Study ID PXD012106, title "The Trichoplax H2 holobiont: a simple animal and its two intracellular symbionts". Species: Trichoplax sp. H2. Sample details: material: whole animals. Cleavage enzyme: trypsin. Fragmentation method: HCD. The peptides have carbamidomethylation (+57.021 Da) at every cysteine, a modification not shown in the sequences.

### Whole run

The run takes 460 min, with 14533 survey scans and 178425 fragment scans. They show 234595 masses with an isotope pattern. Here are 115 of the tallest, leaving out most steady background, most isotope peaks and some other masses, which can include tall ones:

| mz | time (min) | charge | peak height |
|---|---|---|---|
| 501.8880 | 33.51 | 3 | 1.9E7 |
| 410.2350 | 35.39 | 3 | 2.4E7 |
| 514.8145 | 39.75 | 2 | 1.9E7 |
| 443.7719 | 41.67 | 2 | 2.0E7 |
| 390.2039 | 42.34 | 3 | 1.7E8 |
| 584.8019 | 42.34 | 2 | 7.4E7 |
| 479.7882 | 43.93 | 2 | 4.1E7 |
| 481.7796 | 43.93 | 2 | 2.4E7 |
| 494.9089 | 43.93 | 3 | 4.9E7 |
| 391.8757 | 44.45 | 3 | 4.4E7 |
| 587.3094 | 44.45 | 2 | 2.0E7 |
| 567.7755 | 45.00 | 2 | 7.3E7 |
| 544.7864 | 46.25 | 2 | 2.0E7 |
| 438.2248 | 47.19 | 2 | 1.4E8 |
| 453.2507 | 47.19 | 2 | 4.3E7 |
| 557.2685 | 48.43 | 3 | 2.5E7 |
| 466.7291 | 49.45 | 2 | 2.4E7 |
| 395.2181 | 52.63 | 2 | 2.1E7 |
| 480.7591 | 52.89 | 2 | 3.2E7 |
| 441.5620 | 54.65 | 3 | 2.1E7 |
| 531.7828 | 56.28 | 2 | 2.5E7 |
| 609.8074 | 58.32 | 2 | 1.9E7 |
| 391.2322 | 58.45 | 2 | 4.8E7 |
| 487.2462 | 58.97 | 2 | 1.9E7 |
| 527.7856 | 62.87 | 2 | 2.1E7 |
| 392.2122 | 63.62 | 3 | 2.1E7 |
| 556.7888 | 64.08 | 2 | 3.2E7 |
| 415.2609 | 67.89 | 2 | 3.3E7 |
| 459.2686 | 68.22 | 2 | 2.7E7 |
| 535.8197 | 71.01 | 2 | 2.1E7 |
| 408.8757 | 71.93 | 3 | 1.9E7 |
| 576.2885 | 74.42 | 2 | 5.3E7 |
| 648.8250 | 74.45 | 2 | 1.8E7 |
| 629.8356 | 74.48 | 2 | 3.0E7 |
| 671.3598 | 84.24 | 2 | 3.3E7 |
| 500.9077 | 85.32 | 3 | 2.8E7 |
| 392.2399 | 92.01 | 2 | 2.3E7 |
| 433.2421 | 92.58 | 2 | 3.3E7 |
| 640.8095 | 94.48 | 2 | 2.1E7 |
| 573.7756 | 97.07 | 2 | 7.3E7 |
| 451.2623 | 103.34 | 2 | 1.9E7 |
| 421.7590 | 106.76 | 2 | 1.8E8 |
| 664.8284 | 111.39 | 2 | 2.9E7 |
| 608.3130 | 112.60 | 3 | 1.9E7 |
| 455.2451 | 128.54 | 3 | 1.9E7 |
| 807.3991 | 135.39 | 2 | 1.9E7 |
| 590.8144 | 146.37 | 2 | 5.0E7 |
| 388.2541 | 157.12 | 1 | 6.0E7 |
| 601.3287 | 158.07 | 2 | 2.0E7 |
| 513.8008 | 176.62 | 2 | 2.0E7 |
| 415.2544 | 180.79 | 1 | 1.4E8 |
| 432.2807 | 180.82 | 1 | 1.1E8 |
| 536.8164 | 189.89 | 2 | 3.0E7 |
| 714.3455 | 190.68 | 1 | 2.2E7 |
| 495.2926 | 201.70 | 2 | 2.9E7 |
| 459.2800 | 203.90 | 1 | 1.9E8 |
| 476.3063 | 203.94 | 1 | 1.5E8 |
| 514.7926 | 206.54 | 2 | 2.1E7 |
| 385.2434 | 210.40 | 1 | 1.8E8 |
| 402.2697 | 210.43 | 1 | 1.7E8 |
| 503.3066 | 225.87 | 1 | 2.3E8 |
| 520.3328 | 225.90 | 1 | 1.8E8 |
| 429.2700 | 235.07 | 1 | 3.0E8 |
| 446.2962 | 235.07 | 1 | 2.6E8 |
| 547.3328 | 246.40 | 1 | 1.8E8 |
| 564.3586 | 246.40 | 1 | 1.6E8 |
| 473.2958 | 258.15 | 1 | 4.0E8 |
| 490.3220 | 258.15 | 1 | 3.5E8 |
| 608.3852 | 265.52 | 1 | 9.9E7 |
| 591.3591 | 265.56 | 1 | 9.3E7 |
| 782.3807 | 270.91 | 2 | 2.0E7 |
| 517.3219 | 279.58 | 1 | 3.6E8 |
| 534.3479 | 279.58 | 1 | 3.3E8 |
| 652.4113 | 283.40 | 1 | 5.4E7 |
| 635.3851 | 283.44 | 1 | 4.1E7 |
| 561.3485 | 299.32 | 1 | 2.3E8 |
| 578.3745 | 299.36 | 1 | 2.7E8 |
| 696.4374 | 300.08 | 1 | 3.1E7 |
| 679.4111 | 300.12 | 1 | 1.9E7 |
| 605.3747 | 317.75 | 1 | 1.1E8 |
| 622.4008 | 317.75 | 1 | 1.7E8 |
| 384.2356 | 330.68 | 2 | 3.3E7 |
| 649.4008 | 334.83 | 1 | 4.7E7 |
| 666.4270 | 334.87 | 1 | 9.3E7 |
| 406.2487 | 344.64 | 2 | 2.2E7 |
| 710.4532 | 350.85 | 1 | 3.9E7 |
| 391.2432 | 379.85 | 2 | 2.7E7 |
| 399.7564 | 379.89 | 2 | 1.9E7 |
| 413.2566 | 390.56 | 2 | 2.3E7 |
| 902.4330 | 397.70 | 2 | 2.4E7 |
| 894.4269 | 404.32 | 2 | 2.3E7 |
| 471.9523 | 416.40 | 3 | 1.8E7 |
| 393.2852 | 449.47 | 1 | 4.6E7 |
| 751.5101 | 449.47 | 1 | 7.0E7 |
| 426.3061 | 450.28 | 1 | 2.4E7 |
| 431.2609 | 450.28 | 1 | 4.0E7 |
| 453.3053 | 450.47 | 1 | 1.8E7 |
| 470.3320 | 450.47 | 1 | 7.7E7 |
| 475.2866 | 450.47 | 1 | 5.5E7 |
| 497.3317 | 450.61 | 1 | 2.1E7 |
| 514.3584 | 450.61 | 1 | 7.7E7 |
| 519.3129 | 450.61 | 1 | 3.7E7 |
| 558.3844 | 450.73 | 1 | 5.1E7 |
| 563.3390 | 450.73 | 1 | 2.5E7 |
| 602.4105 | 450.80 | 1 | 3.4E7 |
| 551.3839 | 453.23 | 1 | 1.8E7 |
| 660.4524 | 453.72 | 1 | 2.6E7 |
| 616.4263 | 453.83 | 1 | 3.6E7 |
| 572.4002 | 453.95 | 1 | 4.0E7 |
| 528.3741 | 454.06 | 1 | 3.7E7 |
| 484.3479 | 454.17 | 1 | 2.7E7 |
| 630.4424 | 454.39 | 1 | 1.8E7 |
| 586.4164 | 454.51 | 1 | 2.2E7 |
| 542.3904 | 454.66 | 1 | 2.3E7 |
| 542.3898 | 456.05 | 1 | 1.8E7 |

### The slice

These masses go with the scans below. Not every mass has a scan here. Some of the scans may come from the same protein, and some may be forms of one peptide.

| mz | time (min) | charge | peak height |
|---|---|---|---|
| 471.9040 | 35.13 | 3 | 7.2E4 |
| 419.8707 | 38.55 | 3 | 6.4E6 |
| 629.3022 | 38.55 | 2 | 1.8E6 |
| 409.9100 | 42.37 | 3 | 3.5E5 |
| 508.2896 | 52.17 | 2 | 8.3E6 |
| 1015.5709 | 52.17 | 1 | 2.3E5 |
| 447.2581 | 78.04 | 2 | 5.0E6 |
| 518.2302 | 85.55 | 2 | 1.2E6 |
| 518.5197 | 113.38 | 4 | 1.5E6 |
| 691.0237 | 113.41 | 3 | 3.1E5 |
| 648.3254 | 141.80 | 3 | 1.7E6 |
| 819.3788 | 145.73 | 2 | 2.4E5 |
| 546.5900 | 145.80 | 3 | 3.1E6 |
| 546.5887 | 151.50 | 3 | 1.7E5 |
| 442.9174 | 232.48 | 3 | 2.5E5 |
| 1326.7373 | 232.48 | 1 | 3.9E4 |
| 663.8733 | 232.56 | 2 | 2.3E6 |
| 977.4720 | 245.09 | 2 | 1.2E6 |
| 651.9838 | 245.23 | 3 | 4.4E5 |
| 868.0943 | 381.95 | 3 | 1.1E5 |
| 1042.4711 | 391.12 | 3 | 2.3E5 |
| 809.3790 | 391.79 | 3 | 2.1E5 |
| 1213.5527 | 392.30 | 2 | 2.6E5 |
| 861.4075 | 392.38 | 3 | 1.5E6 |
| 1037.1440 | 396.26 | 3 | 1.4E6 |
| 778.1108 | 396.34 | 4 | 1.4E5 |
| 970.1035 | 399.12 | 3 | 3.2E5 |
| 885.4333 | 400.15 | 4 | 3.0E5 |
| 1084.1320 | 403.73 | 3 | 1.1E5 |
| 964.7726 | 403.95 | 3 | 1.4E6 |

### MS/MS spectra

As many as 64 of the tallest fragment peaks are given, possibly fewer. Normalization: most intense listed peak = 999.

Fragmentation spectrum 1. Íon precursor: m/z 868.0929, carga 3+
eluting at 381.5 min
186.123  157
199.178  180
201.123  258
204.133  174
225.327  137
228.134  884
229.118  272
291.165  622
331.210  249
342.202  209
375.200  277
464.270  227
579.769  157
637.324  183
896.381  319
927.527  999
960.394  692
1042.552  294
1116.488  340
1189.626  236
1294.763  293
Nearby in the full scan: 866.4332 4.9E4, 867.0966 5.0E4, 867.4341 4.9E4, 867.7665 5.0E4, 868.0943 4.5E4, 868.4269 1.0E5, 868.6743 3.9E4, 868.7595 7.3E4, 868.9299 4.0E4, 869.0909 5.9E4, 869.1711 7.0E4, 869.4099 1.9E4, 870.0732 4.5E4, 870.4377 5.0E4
Likeliest peptide: LNFIDVATGSLGQGLGVACGM[+15.9949]AYSGK 60%
Protein: Transketolase (TRIADDRAFT_37809, B3S0U4, Trichoplax adhaerens), if the peptide is right
Identified fragments:
- b2, 228.134
- y9, 960.394
- y3, 291.165
- y11, 1116.488
- b3, 375.200
- ID internal, 229.118
- SL internal, 201.123
- y2, 204.133
- y2-H2O, 186.123

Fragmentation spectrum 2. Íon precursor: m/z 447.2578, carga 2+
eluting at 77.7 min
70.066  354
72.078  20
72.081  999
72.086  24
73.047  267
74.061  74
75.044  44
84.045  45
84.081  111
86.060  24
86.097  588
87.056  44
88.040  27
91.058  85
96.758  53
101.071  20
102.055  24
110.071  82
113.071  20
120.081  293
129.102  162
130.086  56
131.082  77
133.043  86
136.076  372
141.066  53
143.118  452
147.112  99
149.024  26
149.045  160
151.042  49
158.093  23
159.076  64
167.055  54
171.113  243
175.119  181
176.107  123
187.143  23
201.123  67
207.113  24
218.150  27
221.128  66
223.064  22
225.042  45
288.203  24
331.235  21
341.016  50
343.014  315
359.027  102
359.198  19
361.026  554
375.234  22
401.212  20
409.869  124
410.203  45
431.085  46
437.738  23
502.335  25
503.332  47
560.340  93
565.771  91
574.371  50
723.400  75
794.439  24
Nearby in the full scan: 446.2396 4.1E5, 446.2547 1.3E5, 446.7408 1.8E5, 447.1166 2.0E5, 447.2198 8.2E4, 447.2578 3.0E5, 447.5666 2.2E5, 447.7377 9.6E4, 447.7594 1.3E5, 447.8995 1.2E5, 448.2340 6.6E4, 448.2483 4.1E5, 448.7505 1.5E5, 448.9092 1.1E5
Likeliest peptide: VAYGTALAK 99%
Protein: Transketolase (TRIADDRAFT_37809, B3S0U4, Trichoplax adhaerens)
Identified fragments:
- imm. V, 72.081
- imm. L/I, 86.097
- a2, 143.118
- imm. Y, 136.076
- b2, 171.113
- y1-H2O, 129.102
- imm. K-NH3, 84.081
- y1, 147.112
- y6, 560.340
- GT-CO internal, 131.082
- y7, 723.400
- imm. T, 74.061
- y2-NH3, 201.123
- GT internal, 159.076
- y1-NH3, 130.086
- GT-H2O internal, 141.066
- y2, 218.150
- y8, 794.439
- y3, 331.235

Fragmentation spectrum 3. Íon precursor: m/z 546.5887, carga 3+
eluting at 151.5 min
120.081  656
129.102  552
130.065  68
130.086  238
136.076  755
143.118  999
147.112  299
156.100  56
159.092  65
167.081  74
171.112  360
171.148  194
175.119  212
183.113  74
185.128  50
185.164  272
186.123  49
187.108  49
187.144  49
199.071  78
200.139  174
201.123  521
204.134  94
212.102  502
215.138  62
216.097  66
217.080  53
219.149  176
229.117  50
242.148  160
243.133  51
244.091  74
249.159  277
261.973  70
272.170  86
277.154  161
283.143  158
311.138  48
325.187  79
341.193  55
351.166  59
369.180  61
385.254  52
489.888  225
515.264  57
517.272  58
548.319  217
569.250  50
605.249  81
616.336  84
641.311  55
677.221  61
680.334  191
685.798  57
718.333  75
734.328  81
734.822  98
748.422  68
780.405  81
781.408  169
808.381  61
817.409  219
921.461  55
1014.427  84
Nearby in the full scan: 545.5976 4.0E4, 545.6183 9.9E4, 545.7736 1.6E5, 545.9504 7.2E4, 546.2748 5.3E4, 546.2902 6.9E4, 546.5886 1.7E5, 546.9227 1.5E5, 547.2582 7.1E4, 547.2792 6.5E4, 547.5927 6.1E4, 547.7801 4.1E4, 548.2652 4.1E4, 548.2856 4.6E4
Likeliest peptide: GIPNIEDEENWHGK 99%
Protein: Transketolase (TRIADDRAFT_37809, B3S0U4, Trichoplax adhaerens)
Identified fragments:
- a2, 143.118
- y1-H2O, 129.102
- b2, 171.112
- y1, 147.112
- y1-NH3, 130.086
- y12^3, 489.888
- y2, 204.134
- y8, 1014.427
- y12^2, 734.328
- IPN internal, 325.187
- imm. W, 159.092
- y11^2, 685.798
- y3, 341.193
- y5, 641.311
- y2-NH3, 187.108
- y2-H2O, 186.123

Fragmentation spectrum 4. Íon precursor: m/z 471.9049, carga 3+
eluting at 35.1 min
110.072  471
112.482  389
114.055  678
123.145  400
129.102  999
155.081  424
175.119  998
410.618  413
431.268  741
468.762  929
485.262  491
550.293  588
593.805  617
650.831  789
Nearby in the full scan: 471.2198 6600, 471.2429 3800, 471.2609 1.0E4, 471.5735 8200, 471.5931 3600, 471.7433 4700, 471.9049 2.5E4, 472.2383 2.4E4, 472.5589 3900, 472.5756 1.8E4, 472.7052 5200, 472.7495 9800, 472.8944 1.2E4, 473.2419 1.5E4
Likeliest peptide: [+42.0106]-ANSYHRPDQKR 99%
Protein: Transketolase (TRIADDRAFT_37809, B3S0U4, Trichoplax adhaerens)
Identified fragments:
- y1, 175.119
- y7^2, 468.762
- y10^2, 650.831
- y3, 431.268
- b1, 114.055
- y9^2, 593.805
- y8^2, 550.293
- imm. H, 110.072

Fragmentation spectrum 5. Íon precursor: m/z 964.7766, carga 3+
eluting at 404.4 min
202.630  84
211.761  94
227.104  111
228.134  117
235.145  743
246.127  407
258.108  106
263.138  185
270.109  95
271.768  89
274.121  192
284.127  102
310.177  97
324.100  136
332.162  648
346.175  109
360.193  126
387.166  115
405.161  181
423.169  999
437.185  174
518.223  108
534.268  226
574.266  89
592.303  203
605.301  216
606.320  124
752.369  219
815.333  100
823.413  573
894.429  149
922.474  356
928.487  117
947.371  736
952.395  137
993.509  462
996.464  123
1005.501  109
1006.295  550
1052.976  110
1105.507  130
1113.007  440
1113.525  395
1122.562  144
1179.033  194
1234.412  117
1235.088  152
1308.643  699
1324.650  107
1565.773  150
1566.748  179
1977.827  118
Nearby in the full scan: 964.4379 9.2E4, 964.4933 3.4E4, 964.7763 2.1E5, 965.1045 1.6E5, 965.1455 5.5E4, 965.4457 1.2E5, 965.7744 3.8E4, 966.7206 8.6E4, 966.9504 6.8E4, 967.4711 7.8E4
Likeliest peptide: VYCLMGDGETAEGSIWEAVAFASHYK isolated at M+1 99%
Protein: Transketolase (TRIADDRAFT_37809, B3S0U4, Trichoplax adhaerens)
Identified fragments:
- b3, 423.169
- a2, 235.145
- y11, 1308.643
- y7, 823.413
- y9, 993.509
- y21^2, 1113.007
- CL-CO internal, 246.127
- y8, 922.474
- y4, 534.268
- y6, 752.369
- y5, 605.301
- CL internal, 274.121
- b2, 263.138
- b3-H2O, 405.161
- YCL internal, 437.185
- y23^2, 1235.088
- y14, 1565.773
- y10, 1122.562
- YC internal, 324.100
- WEA internal, 387.166
- AEG internal, 258.108
- y2, 310.177

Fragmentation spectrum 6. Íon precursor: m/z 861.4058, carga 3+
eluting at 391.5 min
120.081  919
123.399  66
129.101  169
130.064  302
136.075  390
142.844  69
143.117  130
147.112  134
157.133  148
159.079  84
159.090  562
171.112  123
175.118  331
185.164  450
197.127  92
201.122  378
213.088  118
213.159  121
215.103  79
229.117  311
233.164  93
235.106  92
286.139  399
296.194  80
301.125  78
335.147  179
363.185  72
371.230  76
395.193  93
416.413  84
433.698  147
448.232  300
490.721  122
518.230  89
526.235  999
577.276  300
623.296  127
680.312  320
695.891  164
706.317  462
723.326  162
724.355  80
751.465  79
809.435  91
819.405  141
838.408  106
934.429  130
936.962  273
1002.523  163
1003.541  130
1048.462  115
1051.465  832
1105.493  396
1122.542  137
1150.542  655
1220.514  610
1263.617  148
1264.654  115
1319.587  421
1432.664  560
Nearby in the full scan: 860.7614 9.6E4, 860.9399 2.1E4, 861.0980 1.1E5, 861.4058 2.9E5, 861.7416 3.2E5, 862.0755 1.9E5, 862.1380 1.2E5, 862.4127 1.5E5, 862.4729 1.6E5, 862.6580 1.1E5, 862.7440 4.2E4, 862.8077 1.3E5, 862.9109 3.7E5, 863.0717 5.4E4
Likeliest peptide: RFDGFGWNAVIVDGNDIEELCR 99%
Protein: Transketolase (TRIADDRAFT_37809, B3S0U4, Trichoplax adhaerens)
Identified fragments:
- b9^2, 526.235
- imm. F, 120.081
- b9, 1051.465
- b10, 1150.542
- y10, 1220.514
- imm. W, 159.090
- y12, 1432.664
- y5, 706.317
- VI-CO internal, 185.164
- y11, 1319.587
- y9, 1105.493
- DI-CO internal, 201.122
- y1, 175.118
- b6, 680.312
- DI internal, 229.117
- y3, 448.232
- y4, 577.276
- y2, 335.147
- b11, 1263.617
- b7^2, 433.698
- y6, 819.405
- a10, 1122.542
- y7, 934.429
- AV-CO internal, 143.117
- b5, 623.296
- AV internal, 171.112
- b8^2, 490.721
- VI internal, 213.159
- y8, 1048.462
- VD internal, 215.103

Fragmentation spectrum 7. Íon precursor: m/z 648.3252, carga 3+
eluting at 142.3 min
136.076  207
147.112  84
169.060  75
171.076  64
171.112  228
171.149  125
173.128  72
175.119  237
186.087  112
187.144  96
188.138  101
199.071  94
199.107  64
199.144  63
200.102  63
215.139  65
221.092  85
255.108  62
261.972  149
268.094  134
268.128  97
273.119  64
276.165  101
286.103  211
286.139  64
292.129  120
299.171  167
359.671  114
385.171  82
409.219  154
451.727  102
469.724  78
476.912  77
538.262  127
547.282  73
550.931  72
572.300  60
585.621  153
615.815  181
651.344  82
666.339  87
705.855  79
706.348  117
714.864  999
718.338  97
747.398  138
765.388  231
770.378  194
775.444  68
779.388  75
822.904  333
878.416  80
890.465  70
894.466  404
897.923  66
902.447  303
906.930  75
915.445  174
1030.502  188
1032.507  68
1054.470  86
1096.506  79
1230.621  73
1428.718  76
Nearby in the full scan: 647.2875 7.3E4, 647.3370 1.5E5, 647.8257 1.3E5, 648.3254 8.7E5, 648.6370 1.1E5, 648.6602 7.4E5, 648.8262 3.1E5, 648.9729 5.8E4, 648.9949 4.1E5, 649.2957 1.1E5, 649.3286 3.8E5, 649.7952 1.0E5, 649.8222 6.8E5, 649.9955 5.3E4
Likeliest peptide: LGQSEPTSLQHNLEAYR 99%
Protein: Transketolase (TRIADDRAFT_37809, B3S0U4, Trichoplax adhaerens)
Identified fragments:
- y12^2, 714.864
- y14^2, 822.904
- y7, 902.447
- y1, 175.119
- y6, 765.388
- b2, 171.112
- imm. Y, 136.076
- y13-H2O^2, 770.378
- y8, 1030.502
- y10^2, 615.815
- y16^2, 915.445
- b3, 299.171
- y3, 409.219
- y4, 538.262
- y12-NH3^2, 706.348
- GQ internal, 186.087
- y7^2, 451.727
- PTS-H2O internal, 268.128
- y11^2, 666.339
- y5, 651.344
- y15-NH3^2, 878.416
- y12-H2O^2, 705.855
- y12, 1428.718
- y16-NH3^2, 906.930
- y13^2, 779.388
- y10, 1230.621
- GQS internal, 273.119
- PT internal, 199.107
- PTS internal, 286.139
- GQS-H2O internal, 255.108
- y9^2, 572.300

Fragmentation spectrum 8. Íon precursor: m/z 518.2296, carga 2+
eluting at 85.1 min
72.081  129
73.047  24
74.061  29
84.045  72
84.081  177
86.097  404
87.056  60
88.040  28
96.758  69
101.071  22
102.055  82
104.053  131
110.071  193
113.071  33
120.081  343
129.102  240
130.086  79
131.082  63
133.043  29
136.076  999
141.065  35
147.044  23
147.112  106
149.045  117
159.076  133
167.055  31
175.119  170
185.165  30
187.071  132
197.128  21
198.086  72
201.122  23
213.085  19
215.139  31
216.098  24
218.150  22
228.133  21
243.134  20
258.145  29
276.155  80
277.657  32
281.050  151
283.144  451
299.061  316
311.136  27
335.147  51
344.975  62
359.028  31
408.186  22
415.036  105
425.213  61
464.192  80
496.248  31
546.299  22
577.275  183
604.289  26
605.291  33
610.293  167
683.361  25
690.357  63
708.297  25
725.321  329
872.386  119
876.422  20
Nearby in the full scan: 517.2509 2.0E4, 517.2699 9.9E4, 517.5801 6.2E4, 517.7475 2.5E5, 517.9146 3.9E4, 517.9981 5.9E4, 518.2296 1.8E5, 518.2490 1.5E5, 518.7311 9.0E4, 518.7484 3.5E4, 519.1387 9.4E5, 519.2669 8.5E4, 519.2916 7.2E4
Likeliest peptide: YFDNASYR 99%
Protein: Transketolase (TRIADDRAFT_37809, B3S0U4, Trichoplax adhaerens)
Identified fragments:
- imm. Y, 136.076
- a2, 283.144
- imm. F, 120.081
- y6, 725.321
- y1, 175.119
- y5, 610.293
- AS internal, 159.076
- y7, 872.386
- AS-CO internal, 131.082
- y3, 425.213
- imm. N, 87.056
- AS-H2O internal, 141.065
- y4, 496.248
- imm. D, 88.040
- b2, 311.136
- y6-NH3, 708.297
- y3-NH3, 408.186

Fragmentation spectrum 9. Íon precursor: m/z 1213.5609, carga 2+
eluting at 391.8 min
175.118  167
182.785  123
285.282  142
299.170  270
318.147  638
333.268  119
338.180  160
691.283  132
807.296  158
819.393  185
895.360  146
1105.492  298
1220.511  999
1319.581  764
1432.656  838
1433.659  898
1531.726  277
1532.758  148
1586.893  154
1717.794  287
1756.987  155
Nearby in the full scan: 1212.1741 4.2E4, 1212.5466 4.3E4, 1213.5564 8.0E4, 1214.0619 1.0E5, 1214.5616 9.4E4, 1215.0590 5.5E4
Relative to scan 6, this peptide measures about 156.09 Da lighter. Shared peaks include that scan's y1, y6, y9, y10, y11 and y12. Shifted by that mass: that scan's b9 to 895.360 (b8 here).
Likeliest peptide: FDGFGWNAVIVDGNDIEELCR 90%
Protein: Transketolase (TRIADDRAFT_37809, B3S0U4, Trichoplax adhaerens)
Identified fragments:
- y10, 1220.511
- y12 isotope, 1433.659
- y12, 1432.656
- y11, 1319.581
- y9, 1105.492
- y13, 1531.726
- y6, 819.393
- y1, 175.118
- b7-NH3, 807.296
- b8, 895.360

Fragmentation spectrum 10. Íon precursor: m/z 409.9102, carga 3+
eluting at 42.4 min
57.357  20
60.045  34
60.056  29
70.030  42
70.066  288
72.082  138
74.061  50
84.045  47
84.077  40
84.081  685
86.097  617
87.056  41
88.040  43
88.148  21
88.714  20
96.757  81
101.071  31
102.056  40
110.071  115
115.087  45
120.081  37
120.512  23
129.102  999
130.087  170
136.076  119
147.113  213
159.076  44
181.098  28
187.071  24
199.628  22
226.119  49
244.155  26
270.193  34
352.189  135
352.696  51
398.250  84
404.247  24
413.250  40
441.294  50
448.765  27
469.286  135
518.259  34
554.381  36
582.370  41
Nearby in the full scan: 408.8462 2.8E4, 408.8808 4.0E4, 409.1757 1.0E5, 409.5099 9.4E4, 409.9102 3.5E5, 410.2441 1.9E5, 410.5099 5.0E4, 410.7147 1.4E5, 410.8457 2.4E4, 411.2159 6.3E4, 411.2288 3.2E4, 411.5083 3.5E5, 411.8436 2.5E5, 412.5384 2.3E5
Likeliest peptide: RIQALKDAANK 99%
Protein: Transketolase (TRIADDRAFT_37809, B3S0U4, Trichoplax adhaerens)
Identified fragments:
- y1-H2O, 129.102
- imm. K-NH3, 84.081
- imm. L/I, 86.097
- y1, 147.113
- y1-NH3, 130.087
- b4, 469.286
- b3, 398.250
- a4, 441.294
- y1^2, 74.061
- imm. Q-NH3, 84.045
- imm. D, 88.040
- b5, 582.370
- imm. N, 87.056
- b7^2, 413.250
- b2, 270.193
- y5, 518.259
- imm. Q, 101.071
- b8^2, 448.765
- b7-H2O^2, 404.247
- b3^2, 199.628

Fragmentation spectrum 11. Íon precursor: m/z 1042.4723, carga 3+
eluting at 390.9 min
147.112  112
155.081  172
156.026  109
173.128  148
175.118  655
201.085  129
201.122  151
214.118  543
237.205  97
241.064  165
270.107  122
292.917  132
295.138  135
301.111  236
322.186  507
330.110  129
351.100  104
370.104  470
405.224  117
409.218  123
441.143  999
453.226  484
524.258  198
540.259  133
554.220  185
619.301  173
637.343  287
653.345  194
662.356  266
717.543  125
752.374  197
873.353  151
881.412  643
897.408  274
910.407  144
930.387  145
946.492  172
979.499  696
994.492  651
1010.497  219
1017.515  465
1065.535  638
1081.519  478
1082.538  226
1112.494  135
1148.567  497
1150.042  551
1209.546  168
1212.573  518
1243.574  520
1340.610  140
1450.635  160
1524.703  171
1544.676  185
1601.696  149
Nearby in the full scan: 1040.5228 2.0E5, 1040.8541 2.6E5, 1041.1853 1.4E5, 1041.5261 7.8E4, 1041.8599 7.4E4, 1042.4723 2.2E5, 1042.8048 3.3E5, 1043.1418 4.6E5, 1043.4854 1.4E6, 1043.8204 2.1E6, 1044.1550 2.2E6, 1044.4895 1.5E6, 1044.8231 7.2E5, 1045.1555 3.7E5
Likeliest peptide: VNFCGSHAGISIGEDGPSQM[+15.9949]ALEDLAMFR 99%
Protein: Transketolase (TRIADDRAFT_37809, B3S0U4, Trichoplax adhaerens)
Identified fragments:
- y1, 175.118
- y8, 994.492
- y7, 881.412
- y9, 1065.535
- b2, 214.118
- b12, 1243.574
- y10, 1212.573
- y2, 322.186
- y10-CH4SO, 1148.567
- y3, 453.226
- y5, 637.343
- y4, 524.258
- y6, 752.374
- b15, 1544.676
- GP internal, 155.081
- y13, 1524.703
- IS internal, 201.122
- b8, 873.353
- b16, 1601.696
- IS-CO internal, 173.128
- b9, 930.387
- y11, 1340.610
- b11-H2O, 1112.494
- DGP internal, 270.107

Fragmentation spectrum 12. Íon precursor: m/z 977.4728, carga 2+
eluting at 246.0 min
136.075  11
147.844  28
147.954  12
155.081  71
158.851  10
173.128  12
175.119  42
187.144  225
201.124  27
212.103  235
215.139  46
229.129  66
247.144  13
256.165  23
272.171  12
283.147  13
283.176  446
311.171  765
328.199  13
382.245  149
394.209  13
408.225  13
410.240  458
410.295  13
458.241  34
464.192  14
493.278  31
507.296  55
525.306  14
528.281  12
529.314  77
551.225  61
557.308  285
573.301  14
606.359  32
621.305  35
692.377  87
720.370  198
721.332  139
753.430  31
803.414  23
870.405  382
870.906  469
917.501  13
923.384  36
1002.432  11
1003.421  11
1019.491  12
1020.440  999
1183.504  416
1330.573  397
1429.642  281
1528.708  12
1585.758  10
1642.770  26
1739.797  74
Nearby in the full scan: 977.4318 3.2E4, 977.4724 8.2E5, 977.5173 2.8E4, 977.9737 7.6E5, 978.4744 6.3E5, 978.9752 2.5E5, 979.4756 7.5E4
Likeliest peptide: TIPGGVVFYPSDAVSCER 99%
Protein: Transketolase (TRIADDRAFT_37809, B3S0U4, Trichoplax adhaerens)
Identified fragments:
- y9, 1020.440
- PGGV internal, 311.171
- y16^2 isotope, 870.906
- PGGVV internal, 410.240
- y10, 1183.504
- y11, 1330.573
- y16^2, 870.405
- PGGVVF internal, 557.308
- y12, 1429.642
- PGG internal, 212.103
- a2, 187.144
- y6, 721.332
- y16, 1739.797
- PG internal, 155.081
- y4, 551.225
- b6-H2O, 507.296
- b2, 215.139
- y1, 175.119
- y8, 923.384
- b7-H2O, 606.359
- b8-H2O, 753.430
- GVV internal, 256.165
- b6, 525.306
- y3, 464.192
- b5-H2O, 408.225
- VF internal, 247.144
- y13, 1528.708
- y9-NH3, 1003.421
- imm. Y, 136.075
- y9-H2O, 1002.432

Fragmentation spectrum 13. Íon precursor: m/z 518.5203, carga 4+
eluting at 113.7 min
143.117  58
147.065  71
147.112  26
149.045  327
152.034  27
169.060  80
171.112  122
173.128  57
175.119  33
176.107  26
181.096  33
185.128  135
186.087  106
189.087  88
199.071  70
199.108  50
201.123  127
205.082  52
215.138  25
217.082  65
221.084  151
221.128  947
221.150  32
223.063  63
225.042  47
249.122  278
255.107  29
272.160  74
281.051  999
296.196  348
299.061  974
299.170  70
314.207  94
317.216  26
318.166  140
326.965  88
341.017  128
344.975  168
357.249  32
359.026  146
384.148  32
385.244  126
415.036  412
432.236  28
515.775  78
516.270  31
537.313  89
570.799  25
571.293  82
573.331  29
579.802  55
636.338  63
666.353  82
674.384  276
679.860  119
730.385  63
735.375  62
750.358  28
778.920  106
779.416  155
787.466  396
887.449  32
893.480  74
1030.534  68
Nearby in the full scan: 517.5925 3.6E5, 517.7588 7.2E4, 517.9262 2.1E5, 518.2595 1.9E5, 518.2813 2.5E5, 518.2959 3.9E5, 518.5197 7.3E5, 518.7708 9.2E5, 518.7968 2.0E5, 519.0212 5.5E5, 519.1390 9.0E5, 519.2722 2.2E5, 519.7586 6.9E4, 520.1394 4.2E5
Against scan 7, the neutral mass is about 128.10 Da heavier. Shared peaks include scan 7's b2 and b3. Moved by the same mass, divided by the ion's charge: that scan's y3 to 537.313 (y4 here), y4 to 666.353 (y5 here), y6 to 893.480 (y7 here), y7 to 1030.534 (y8 here), y7^2 to 515.775 (y8^2 here).
Likeliest peptide: LGQSEPTSLQHNLEAYRK 90%
Protein: Transketolase (TRIADDRAFT_37809, B3S0U4, Trichoplax adhaerens)
Identified fragments:
- b2, 171.112
- y11^2, 679.860
- y4, 537.313
- y9-NH3^2, 571.293
- y5, 666.353
- y8^2, 515.775
- y7, 893.480
- b3, 299.170
- y8, 1030.534
- y10^2, 636.338
- y12^2, 730.385
- a2, 143.117
- y9^2, 579.802
- y1, 147.112
- y9-H2O^2, 570.799
Probable co-eluting peptide: TFITQQGIK [z=2] - b2 249.122, y3 317.216, y5 573.331, y6 674.384, y7 787.466

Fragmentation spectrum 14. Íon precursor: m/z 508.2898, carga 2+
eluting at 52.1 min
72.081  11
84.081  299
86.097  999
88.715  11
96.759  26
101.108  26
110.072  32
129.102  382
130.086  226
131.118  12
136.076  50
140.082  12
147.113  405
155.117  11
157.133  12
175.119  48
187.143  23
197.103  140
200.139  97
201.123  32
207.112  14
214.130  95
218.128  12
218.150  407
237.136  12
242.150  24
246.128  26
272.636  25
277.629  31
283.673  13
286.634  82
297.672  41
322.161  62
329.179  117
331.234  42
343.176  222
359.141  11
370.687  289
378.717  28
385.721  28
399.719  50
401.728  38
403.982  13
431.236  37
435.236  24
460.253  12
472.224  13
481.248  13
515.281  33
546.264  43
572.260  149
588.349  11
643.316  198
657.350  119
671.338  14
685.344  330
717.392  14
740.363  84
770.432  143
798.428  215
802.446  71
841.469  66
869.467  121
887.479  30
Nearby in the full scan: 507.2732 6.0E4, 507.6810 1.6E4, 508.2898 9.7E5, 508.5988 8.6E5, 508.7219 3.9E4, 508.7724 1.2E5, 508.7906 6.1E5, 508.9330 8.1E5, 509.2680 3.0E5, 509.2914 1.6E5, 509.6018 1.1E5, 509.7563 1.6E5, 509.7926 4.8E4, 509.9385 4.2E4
Likeliest peptide: GRPTCLIAK 98%
Protein: Transketolase (TRIADDRAFT_37809, B3S0U4, Trichoplax adhaerens)
Identified fragments:
- imm. L/I, 86.097
- y2, 218.150
- y1, 147.113
- y1-H2O, 129.102
- b6, 685.344
- imm. K-NH3, 84.081
- y1-NH3, 130.086
- b6^2, 343.176
- b7, 798.428
- b5, 572.260
- a7, 770.432
- b2-NH3, 197.103
- b8, 869.467
- a6, 657.350
- y2-H2O, 200.139
- b2, 214.130
- b5^2, 286.634
- y7, 802.446
- a8, 841.469
- b7^2, 399.719
- y3, 331.234
- y7^2, 401.728
- y2-NH3, 201.123
- b5-H2O^2, 277.629
- imm. K, 101.108
- b8^2, 435.236
- PTCL internal, 472.224
- PTC internal, 359.141

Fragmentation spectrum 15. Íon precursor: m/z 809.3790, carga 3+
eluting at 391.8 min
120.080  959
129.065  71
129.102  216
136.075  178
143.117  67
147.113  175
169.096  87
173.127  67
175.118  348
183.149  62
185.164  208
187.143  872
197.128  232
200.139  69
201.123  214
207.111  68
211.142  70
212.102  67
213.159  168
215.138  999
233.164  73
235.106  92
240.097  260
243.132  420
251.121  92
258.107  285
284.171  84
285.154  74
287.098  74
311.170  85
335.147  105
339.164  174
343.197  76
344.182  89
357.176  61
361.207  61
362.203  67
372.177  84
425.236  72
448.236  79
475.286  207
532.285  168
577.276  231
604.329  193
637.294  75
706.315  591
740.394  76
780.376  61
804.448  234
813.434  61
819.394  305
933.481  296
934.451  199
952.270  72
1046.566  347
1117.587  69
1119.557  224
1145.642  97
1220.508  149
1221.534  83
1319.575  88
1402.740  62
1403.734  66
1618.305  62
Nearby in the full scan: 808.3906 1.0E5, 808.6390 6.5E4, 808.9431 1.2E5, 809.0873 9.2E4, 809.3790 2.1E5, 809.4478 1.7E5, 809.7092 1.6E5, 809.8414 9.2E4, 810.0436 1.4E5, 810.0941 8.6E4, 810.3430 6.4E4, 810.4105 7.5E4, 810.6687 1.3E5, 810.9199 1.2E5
Same neutral mass as scan 9, at another charge and at about the same time. The peaks in common include scan 9's y1, y6, y10 and y11.
Likeliest peptide: FDGFGWNAVIVDGNDIEELCR 90%
Protein: Transketolase (TRIADDRAFT_37809, B3S0U4, Trichoplax adhaerens)
Identified fragments:
- imm. F, 120.080
- y5, 706.315
- y1, 175.118
- y6, 819.394
- y4, 577.276
- y10, 1220.508
- y2, 335.147
- a2, 235.106
- y11, 1319.575
- IEE internal, 372.177
- y3, 448.236
- DGN internal, 287.098
- NAV internal, 285.154
Probable co-eluting peptide: TIEQVIESIELNTK [z=2] - y1 147.113, b2 215.138, b3 344.182, y3 362.203, y4 475.286, y5 604.329, b7 813.434, y8 933.481, y9 1046.566, y12 1402.740

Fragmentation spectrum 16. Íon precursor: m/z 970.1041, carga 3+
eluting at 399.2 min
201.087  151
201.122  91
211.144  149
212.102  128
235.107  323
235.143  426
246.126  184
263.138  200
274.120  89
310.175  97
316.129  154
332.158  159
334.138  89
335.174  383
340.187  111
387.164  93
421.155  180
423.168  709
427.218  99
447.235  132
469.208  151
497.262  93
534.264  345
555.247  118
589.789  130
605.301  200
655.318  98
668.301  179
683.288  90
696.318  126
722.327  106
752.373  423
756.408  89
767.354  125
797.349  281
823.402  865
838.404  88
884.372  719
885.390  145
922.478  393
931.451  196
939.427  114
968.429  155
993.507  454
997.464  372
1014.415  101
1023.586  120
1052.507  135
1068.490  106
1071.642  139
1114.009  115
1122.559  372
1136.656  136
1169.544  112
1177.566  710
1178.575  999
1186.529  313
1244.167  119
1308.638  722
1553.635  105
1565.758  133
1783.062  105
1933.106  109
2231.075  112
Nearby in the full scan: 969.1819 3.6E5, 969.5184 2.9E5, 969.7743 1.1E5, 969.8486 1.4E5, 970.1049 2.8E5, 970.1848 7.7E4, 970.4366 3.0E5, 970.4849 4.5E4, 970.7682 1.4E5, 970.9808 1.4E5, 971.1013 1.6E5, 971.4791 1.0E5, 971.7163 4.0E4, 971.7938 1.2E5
Likeliest peptide: VYCLM[+15.9949]GDGETAEGSIWEAVAFASHYK isolated at M+1 99%
Protein: Transketolase (TRIADDRAFT_37809, B3S0U4, Trichoplax adhaerens)
Identified fragments:
- y7, 823.402
- y11, 1308.638
- b3, 423.168
- y9, 993.507
- a2, 235.143
- y6, 752.373
- y8, 922.478
- y10, 1122.559
- y4, 534.264
- y22^2, 1186.529
- y5, 605.301
- b2, 263.138
- CL-CO internal, 246.126
- CLM[+15.9949] internal, 421.155
- WE internal, 316.129
- AE internal, 201.087
- y14, 1565.758
- y3, 447.235
- y2, 310.175
- WEA internal, 387.164
- y9^2, 497.262
- SI internal, 201.122
- b5, 683.288
- CL internal, 274.120

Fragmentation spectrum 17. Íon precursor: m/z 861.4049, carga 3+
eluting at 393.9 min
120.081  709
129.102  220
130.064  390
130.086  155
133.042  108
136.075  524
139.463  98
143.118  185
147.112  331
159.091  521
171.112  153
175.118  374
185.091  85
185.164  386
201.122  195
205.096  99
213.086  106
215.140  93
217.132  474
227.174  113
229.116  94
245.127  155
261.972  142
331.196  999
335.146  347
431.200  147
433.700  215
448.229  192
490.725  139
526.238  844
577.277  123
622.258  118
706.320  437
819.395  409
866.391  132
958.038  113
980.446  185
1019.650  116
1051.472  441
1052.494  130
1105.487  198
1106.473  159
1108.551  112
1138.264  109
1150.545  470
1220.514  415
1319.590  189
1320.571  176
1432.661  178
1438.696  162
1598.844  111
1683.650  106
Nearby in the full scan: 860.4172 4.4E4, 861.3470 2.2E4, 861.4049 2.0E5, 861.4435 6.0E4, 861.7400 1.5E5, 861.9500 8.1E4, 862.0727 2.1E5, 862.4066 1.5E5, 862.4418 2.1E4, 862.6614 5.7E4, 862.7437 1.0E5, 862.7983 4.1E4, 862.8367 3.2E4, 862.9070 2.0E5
The same precursor as scan 6, but 2 min later. Recurring here: scan 6's y3, y4, y5, y6, y9, y10, y11 and y12.
Likeliest peptide: RFDGFGWNAVIVDGNDIEELCR 99%
Protein: Transketolase (TRIADDRAFT_37809, B3S0U4, Trichoplax adhaerens)
Identified fragments:
- b9^2, 526.238
- imm. F, 120.081
- imm. W, 159.091
- b10, 1150.545
- b9, 1051.472
- y5, 706.320
- y10, 1220.514
- y6, 819.395
- y1, 175.118
- y2, 335.146
- b7^2, 433.700
- y9, 1105.487
- DI-CO internal, 201.122
- y3, 448.229
- y11, 1319.590
- AV-CO internal, 143.118
- b8, 980.446
- y12, 1432.661
- AV internal, 171.112
- y3-NH3, 431.200
- b8^2, 490.725
- b7, 866.391
- y4, 577.277
- imm. C(cam), 133.042
- GF internal, 205.096
- DI internal, 229.116

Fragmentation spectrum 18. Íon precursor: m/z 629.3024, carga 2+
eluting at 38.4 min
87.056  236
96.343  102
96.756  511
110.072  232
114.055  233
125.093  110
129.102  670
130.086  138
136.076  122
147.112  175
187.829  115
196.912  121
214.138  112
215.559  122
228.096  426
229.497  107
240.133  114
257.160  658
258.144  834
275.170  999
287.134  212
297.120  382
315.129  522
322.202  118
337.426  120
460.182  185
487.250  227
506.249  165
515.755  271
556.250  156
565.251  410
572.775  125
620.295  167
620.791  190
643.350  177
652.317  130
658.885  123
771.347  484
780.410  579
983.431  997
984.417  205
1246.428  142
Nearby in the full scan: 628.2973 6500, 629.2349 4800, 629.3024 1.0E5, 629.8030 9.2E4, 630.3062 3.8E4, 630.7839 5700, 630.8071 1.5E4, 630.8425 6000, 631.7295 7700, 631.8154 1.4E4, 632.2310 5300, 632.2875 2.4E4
Relative to scan 4, this peptide measures about 156.10 Da lighter. The peaks in common include scan 4's b1. Shifted by that mass, divided by the ion's charge: that scan's y3 to 275.170 (y2 here), y9^2 to 515.755 (y8^2 here), y10^2 to 572.775 (y9^2 here).
Likeliest peptide: [+42.0106]-ANSYHRPDQK 99%
Protein: Transketolase (TRIADDRAFT_37809, B3S0U4, Trichoplax adhaerens)
Identified fragments:
- y2, 275.170
- b8, 983.431
- y2-NH3, 258.144
- y1-H2O, 129.102
- y2-H2O, 257.160
- y6, 780.410
- b3, 315.129
- b6, 771.347
- b2, 228.096
- b3-H2O, 297.120
- y8^2, 515.755
- imm. N, 87.056
- b1, 114.055
- imm. H, 110.072
- y4, 487.250
- a3, 287.134
- p-NH3^2, 620.791
- b4-H2O, 460.182
- y5, 643.350
- y1, 147.112
- p-H2O^2, 620.295
- HRPD internal, 506.249
- b9^2, 556.250
- y1-NH3, 130.086
- y9^2, 572.775
- imm. Y, 136.076

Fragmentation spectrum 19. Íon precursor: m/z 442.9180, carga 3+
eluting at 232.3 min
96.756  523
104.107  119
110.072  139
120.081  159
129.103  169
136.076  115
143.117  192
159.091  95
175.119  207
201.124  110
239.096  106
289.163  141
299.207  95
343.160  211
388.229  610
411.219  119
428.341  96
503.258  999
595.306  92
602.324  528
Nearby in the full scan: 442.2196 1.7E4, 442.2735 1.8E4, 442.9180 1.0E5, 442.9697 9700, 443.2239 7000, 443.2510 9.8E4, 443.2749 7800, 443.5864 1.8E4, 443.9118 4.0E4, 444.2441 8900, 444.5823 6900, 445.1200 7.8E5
Likeliest peptide: LDNLVGIVDVNR 99%
Protein: Transketolase (TRIADDRAFT_37809, B3S0U4, Trichoplax adhaerens)
Identified fragments:
- y4, 503.258
- y3, 388.229
- y5, 602.324
- b3, 343.160
- y1, 175.119
- y2, 289.163
- a2, 201.124
- b6-NH3, 595.306

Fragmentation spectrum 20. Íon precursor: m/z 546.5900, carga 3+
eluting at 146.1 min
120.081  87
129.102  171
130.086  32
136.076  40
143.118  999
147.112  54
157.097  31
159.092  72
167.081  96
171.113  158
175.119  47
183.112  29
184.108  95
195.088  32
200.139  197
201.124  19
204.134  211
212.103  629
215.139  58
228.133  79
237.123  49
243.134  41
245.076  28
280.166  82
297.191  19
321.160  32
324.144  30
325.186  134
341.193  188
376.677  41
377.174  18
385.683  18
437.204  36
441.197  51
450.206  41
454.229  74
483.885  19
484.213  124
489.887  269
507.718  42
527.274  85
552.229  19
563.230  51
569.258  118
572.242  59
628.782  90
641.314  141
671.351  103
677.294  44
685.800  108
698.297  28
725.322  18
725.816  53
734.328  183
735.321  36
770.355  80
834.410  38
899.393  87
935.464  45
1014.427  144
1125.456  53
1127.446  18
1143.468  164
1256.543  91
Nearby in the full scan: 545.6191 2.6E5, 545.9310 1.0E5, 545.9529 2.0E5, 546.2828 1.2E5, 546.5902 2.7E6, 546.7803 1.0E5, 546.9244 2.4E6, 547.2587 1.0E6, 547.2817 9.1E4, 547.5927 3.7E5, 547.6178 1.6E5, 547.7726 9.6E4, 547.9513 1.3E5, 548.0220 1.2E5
Same precursor as scan 3, but 5 min earlier. Shared peaks include scan 3's y1, y2, y3, y5, y8, y11^2, y12^2 and y12^3.
Likeliest peptide: GIPNIEDEENWHGK 99%
Protein: Transketolase (TRIADDRAFT_37809, B3S0U4, Trichoplax adhaerens)
Identified fragments:
- a2, 143.118
- PN internal, 212.103
- y12^3, 489.887
- y2, 204.134
- NI-CO internal, 200.139
- y3, 341.193
- y12^2, 734.328
- y1-H2O, 129.102
- y9, 1143.468
- b2, 171.113
- y8, 1014.427
- y5, 641.314
- IPN internal, 325.186
- PNIED internal, 569.258
- y11^2, 685.800
- PN-CO internal, 184.108
- y10, 1256.543
- y10^2, 628.782
- y7, 899.393
- y4, 527.274
- y6, 770.355
- NI internal, 228.133
- PNIE internal, 454.229
- imm. W, 159.092
- y9^2, 572.242
- IE-CO internal, 215.139
- y1, 147.112
- y9-H2O, 1125.456
- y12-NH3^2, 725.816
- y9-H2O^2, 563.230
- y7-H2O^2, 441.197
- y11-NH3^2, 677.294
- y8^2, 507.718
- y7^2, 450.206
- y6-H2O^2, 376.677
- IE internal, 243.134
- y1-NH3, 130.086
- y5^2, 321.160
- HG internal, 195.088
- WH internal, 324.144
- ED internal, 245.076
- PNIEDE internal, 698.297
- y12-H2O^2, 725.322
- y6^2, 385.683
- y6-NH3^2, 377.174

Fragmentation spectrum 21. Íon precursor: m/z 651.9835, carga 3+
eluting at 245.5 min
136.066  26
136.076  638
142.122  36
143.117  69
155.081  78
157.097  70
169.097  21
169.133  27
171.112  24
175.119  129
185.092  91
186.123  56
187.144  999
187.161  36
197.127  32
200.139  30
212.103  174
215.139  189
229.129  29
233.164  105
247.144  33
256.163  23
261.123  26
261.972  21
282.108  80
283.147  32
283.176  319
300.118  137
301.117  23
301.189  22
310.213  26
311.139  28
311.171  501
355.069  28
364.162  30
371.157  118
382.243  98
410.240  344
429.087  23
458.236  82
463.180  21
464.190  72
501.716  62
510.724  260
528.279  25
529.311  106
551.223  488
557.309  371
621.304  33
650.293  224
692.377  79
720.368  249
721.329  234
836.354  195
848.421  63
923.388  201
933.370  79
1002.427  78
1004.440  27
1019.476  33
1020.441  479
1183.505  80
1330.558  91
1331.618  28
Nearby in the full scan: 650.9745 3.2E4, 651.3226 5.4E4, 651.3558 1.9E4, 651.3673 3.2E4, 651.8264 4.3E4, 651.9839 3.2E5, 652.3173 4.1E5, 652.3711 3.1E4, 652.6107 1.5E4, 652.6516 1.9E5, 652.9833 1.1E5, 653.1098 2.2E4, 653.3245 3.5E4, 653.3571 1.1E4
The same neutral mass as scan 12, at another charge. The peaks in common include that scan's b2, y1, y3, y4, y6, y8, y9 and y10.
Likeliest peptide: TIPGGVVFYPSDAVSCER 99%
Protein: Transketolase (TRIADDRAFT_37809, B3S0U4, Trichoplax adhaerens)
Identified fragments:
- a2, 187.144
- imm. Y, 136.076
- PGGV internal, 311.171
- y4, 551.223
- y9, 1020.441
- PGGVVF internal, 557.309
- PGGVV internal, 410.240
- y9^2, 510.724
- y6, 721.329
- y5, 650.293
- y8, 923.388
- y7, 836.354
- b2, 215.139
- PGG internal, 212.103
- PSD internal, 300.118
- y1, 175.119
- PSDA internal, 371.157
- PS internal, 185.092
- PSD-H2O internal, 282.108
- y10, 1183.505
- y9-H2O, 1002.427
- PG internal, 155.081
- y3, 464.190
- GV internal, 157.097
- AV-CO internal, 143.117
- y9-H2O^2, 501.716
- VF internal, 247.144
- b2-H2O, 197.127
- FY internal, 311.139
- YP internal, 261.123
- AV internal, 171.112
- GVV internal, 256.163
- YPSD internal, 463.180

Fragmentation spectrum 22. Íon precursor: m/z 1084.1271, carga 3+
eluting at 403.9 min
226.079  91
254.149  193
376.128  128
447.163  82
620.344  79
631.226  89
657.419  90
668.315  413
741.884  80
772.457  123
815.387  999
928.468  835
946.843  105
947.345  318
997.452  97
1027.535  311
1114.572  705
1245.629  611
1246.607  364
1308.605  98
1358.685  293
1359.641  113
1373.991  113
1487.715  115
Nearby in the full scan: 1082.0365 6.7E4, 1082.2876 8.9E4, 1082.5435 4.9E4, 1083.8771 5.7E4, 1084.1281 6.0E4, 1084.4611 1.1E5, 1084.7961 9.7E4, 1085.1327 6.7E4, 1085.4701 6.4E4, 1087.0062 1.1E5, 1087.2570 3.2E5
Likeliest peptide: CTNASNSGHPTSCCSAAEIMSVLFFNTMR 90%
Protein: Transketolase (TRIADDRAFT_37809, B3S0U4, Trichoplax adhaerens)
Identified fragments:
- y6, 815.387
- y7, 928.468
- y9, 1114.572
- y10, 1245.629
- y5, 668.315
- y8, 1027.535
- y11, 1358.685
- b3, 376.128
- y12, 1487.715
- b18^2, 946.843
- b6-NH3, 631.226
- b4, 447.163

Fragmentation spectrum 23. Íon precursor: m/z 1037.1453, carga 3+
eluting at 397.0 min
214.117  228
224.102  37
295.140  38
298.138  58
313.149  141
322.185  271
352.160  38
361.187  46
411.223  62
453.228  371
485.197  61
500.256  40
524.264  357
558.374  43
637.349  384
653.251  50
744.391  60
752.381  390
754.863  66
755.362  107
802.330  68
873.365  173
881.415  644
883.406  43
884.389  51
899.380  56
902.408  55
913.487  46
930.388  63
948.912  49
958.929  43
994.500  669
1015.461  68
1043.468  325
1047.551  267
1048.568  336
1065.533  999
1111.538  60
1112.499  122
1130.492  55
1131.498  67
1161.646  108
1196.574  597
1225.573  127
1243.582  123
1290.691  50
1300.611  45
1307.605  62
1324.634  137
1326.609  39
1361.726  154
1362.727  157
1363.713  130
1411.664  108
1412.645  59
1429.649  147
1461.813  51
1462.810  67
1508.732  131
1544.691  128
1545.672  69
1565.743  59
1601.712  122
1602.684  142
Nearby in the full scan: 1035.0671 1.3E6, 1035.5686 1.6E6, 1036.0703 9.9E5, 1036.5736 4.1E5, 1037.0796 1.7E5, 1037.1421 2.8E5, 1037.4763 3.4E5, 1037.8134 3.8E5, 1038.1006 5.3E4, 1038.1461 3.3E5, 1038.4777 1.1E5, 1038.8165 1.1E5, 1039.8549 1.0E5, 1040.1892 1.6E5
Against scan 11, this peptide measures about 15.98 Da lighter. Shared peaks include scan 11's y2, y3, y4, y5, y6, y7, y8 and y9. Shifted by that mass: that scan's y10 to 1196.574, y11 to 1324.634, y13 to 1508.732.
Likeliest peptide: VNFCGSHAGISIGEDGPSQMALEDLAMFR 99%
Protein: Transketolase (TRIADDRAFT_37809, B3S0U4, Trichoplax adhaerens)
Identified fragments:
- y9, 1065.533
- y8, 994.500
- y7, 881.415
- y10, 1196.574
- y6, 752.381
- y5, 637.349
- y3, 453.228
- y4, 524.264
- b10, 1043.468
- y2, 322.185
- b2, 214.117
- b8, 873.365
- b14, 1429.649
- PSQ internal, 313.149
- y11, 1324.634
- y13, 1508.732
- b15, 1544.691
- b12-H2O, 1225.573
- b12, 1243.582
- b11-H2O, 1112.499
- b16, 1601.712
- y12, 1411.664
- y13^2 isotope, 755.362
- b7, 802.330
- b11 isotope, 1131.498
- y13^2, 754.863
- b9, 930.388
- y11-NH3, 1307.605
- y14, 1565.743
- b11, 1130.492
- b18-H2O^2, 884.389
- b19-NH3^2, 948.912
- b3, 361.187
- b13, 1300.611
- PSQ-H2O internal, 295.140

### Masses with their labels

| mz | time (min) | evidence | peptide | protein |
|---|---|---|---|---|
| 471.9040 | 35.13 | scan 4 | [+42.0106]-ANSYHRPDQKR | Transketolase (B3S0U4) |
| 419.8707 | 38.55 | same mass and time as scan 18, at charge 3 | [+42.0106]-ANSYHRPDQK | Transketolase (B3S0U4) |
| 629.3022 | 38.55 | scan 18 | [+42.0106]-ANSYHRPDQK | Transketolase (B3S0U4) |
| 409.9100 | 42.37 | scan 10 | RIQALKDAANK | Transketolase (B3S0U4) |
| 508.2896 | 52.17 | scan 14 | GRPTCLIAK | Transketolase (B3S0U4) |
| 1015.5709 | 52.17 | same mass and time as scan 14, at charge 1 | GRPTCLIAK | Transketolase (B3S0U4) |
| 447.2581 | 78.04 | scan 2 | VAYGTALAK | Transketolase (B3S0U4) |
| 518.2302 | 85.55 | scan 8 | YFDNASYR | Transketolase (B3S0U4) |
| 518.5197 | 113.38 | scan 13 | LGQSEPTSLQHNLEAYRK | Transketolase (B3S0U4) |
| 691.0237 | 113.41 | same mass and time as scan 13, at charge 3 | LGQSEPTSLQHNLEAYRK | Transketolase (B3S0U4) |
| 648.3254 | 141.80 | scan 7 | LGQSEPTSLQHNLEAYR | Transketolase (B3S0U4) |
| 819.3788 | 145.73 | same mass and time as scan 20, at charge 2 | GIPNIEDEENWHGK | Transketolase (B3S0U4) |
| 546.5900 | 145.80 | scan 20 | GIPNIEDEENWHGK | Transketolase (B3S0U4) |
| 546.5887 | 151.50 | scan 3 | GIPNIEDEENWHGK | Transketolase (B3S0U4) |
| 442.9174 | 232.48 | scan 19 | LDNLVGIVDVNR | Transketolase (B3S0U4) |
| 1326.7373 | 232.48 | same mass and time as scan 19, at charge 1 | LDNLVGIVDVNR | Transketolase (B3S0U4) |
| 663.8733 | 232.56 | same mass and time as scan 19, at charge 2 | LDNLVGIVDVNR | Transketolase (B3S0U4) |
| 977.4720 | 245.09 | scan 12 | TIPGGVVFYPSDAVSCER | Transketolase (B3S0U4) |
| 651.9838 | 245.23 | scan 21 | TIPGGVVFYPSDAVSCER | Transketolase (B3S0U4) |
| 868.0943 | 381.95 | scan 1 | LNFIDVATGSLGQGLGVACGM[+15.9949]AYSGK (uncertain) | Transketolase (B3S0U4), if the peptide is right |
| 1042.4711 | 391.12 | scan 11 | VNFCGSHAGISIGEDGPSQM[+15.9949]ALEDLAMFR | Transketolase (B3S0U4) |
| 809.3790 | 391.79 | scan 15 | FDGFGWNAVIVDGNDIEELCR | Transketolase (B3S0U4) |
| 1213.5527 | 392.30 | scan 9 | FDGFGWNAVIVDGNDIEELCR | Transketolase (B3S0U4) |
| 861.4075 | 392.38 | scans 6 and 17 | RFDGFGWNAVIVDGNDIEELCR | Transketolase (B3S0U4) |
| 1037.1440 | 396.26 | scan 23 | VNFCGSHAGISIGEDGPSQMALEDLAMFR | Transketolase (B3S0U4) |
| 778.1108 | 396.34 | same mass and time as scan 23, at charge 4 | VNFCGSHAGISIGEDGPSQMALEDLAMFR | Transketolase (B3S0U4) |
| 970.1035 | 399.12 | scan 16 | VYCLM[+15.9949]GDGETAEGSIWEAVAFASHYK isolated at M+1 | Transketolase (B3S0U4) |
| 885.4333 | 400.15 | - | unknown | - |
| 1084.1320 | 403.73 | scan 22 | CTNASNSGHPTSCCSAAEIMSVLFFNTMR | Transketolase (B3S0U4) |
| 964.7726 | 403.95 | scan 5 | VYCLMGDGETAEGSIWEAVAFASHYK isolated at M+1 | Transketolase (B3S0U4) |

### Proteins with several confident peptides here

- Scans 2, 3, 4, 5, 6, 7, 8, 9, 10, 11, 12, 13, 14, 15, 16, 17, 18, 19, 20, 21, 22 and 23: 16 peptides of Transketolase (TRIADDRAFT_37809, B3S0U4, Trichoplax adhaerens). These scans cover residues 2-22, 30-58, 142-227, 237-245, 251-264, 322-330 and 413-459 of its 624 residues. Scan 1 may belong here too.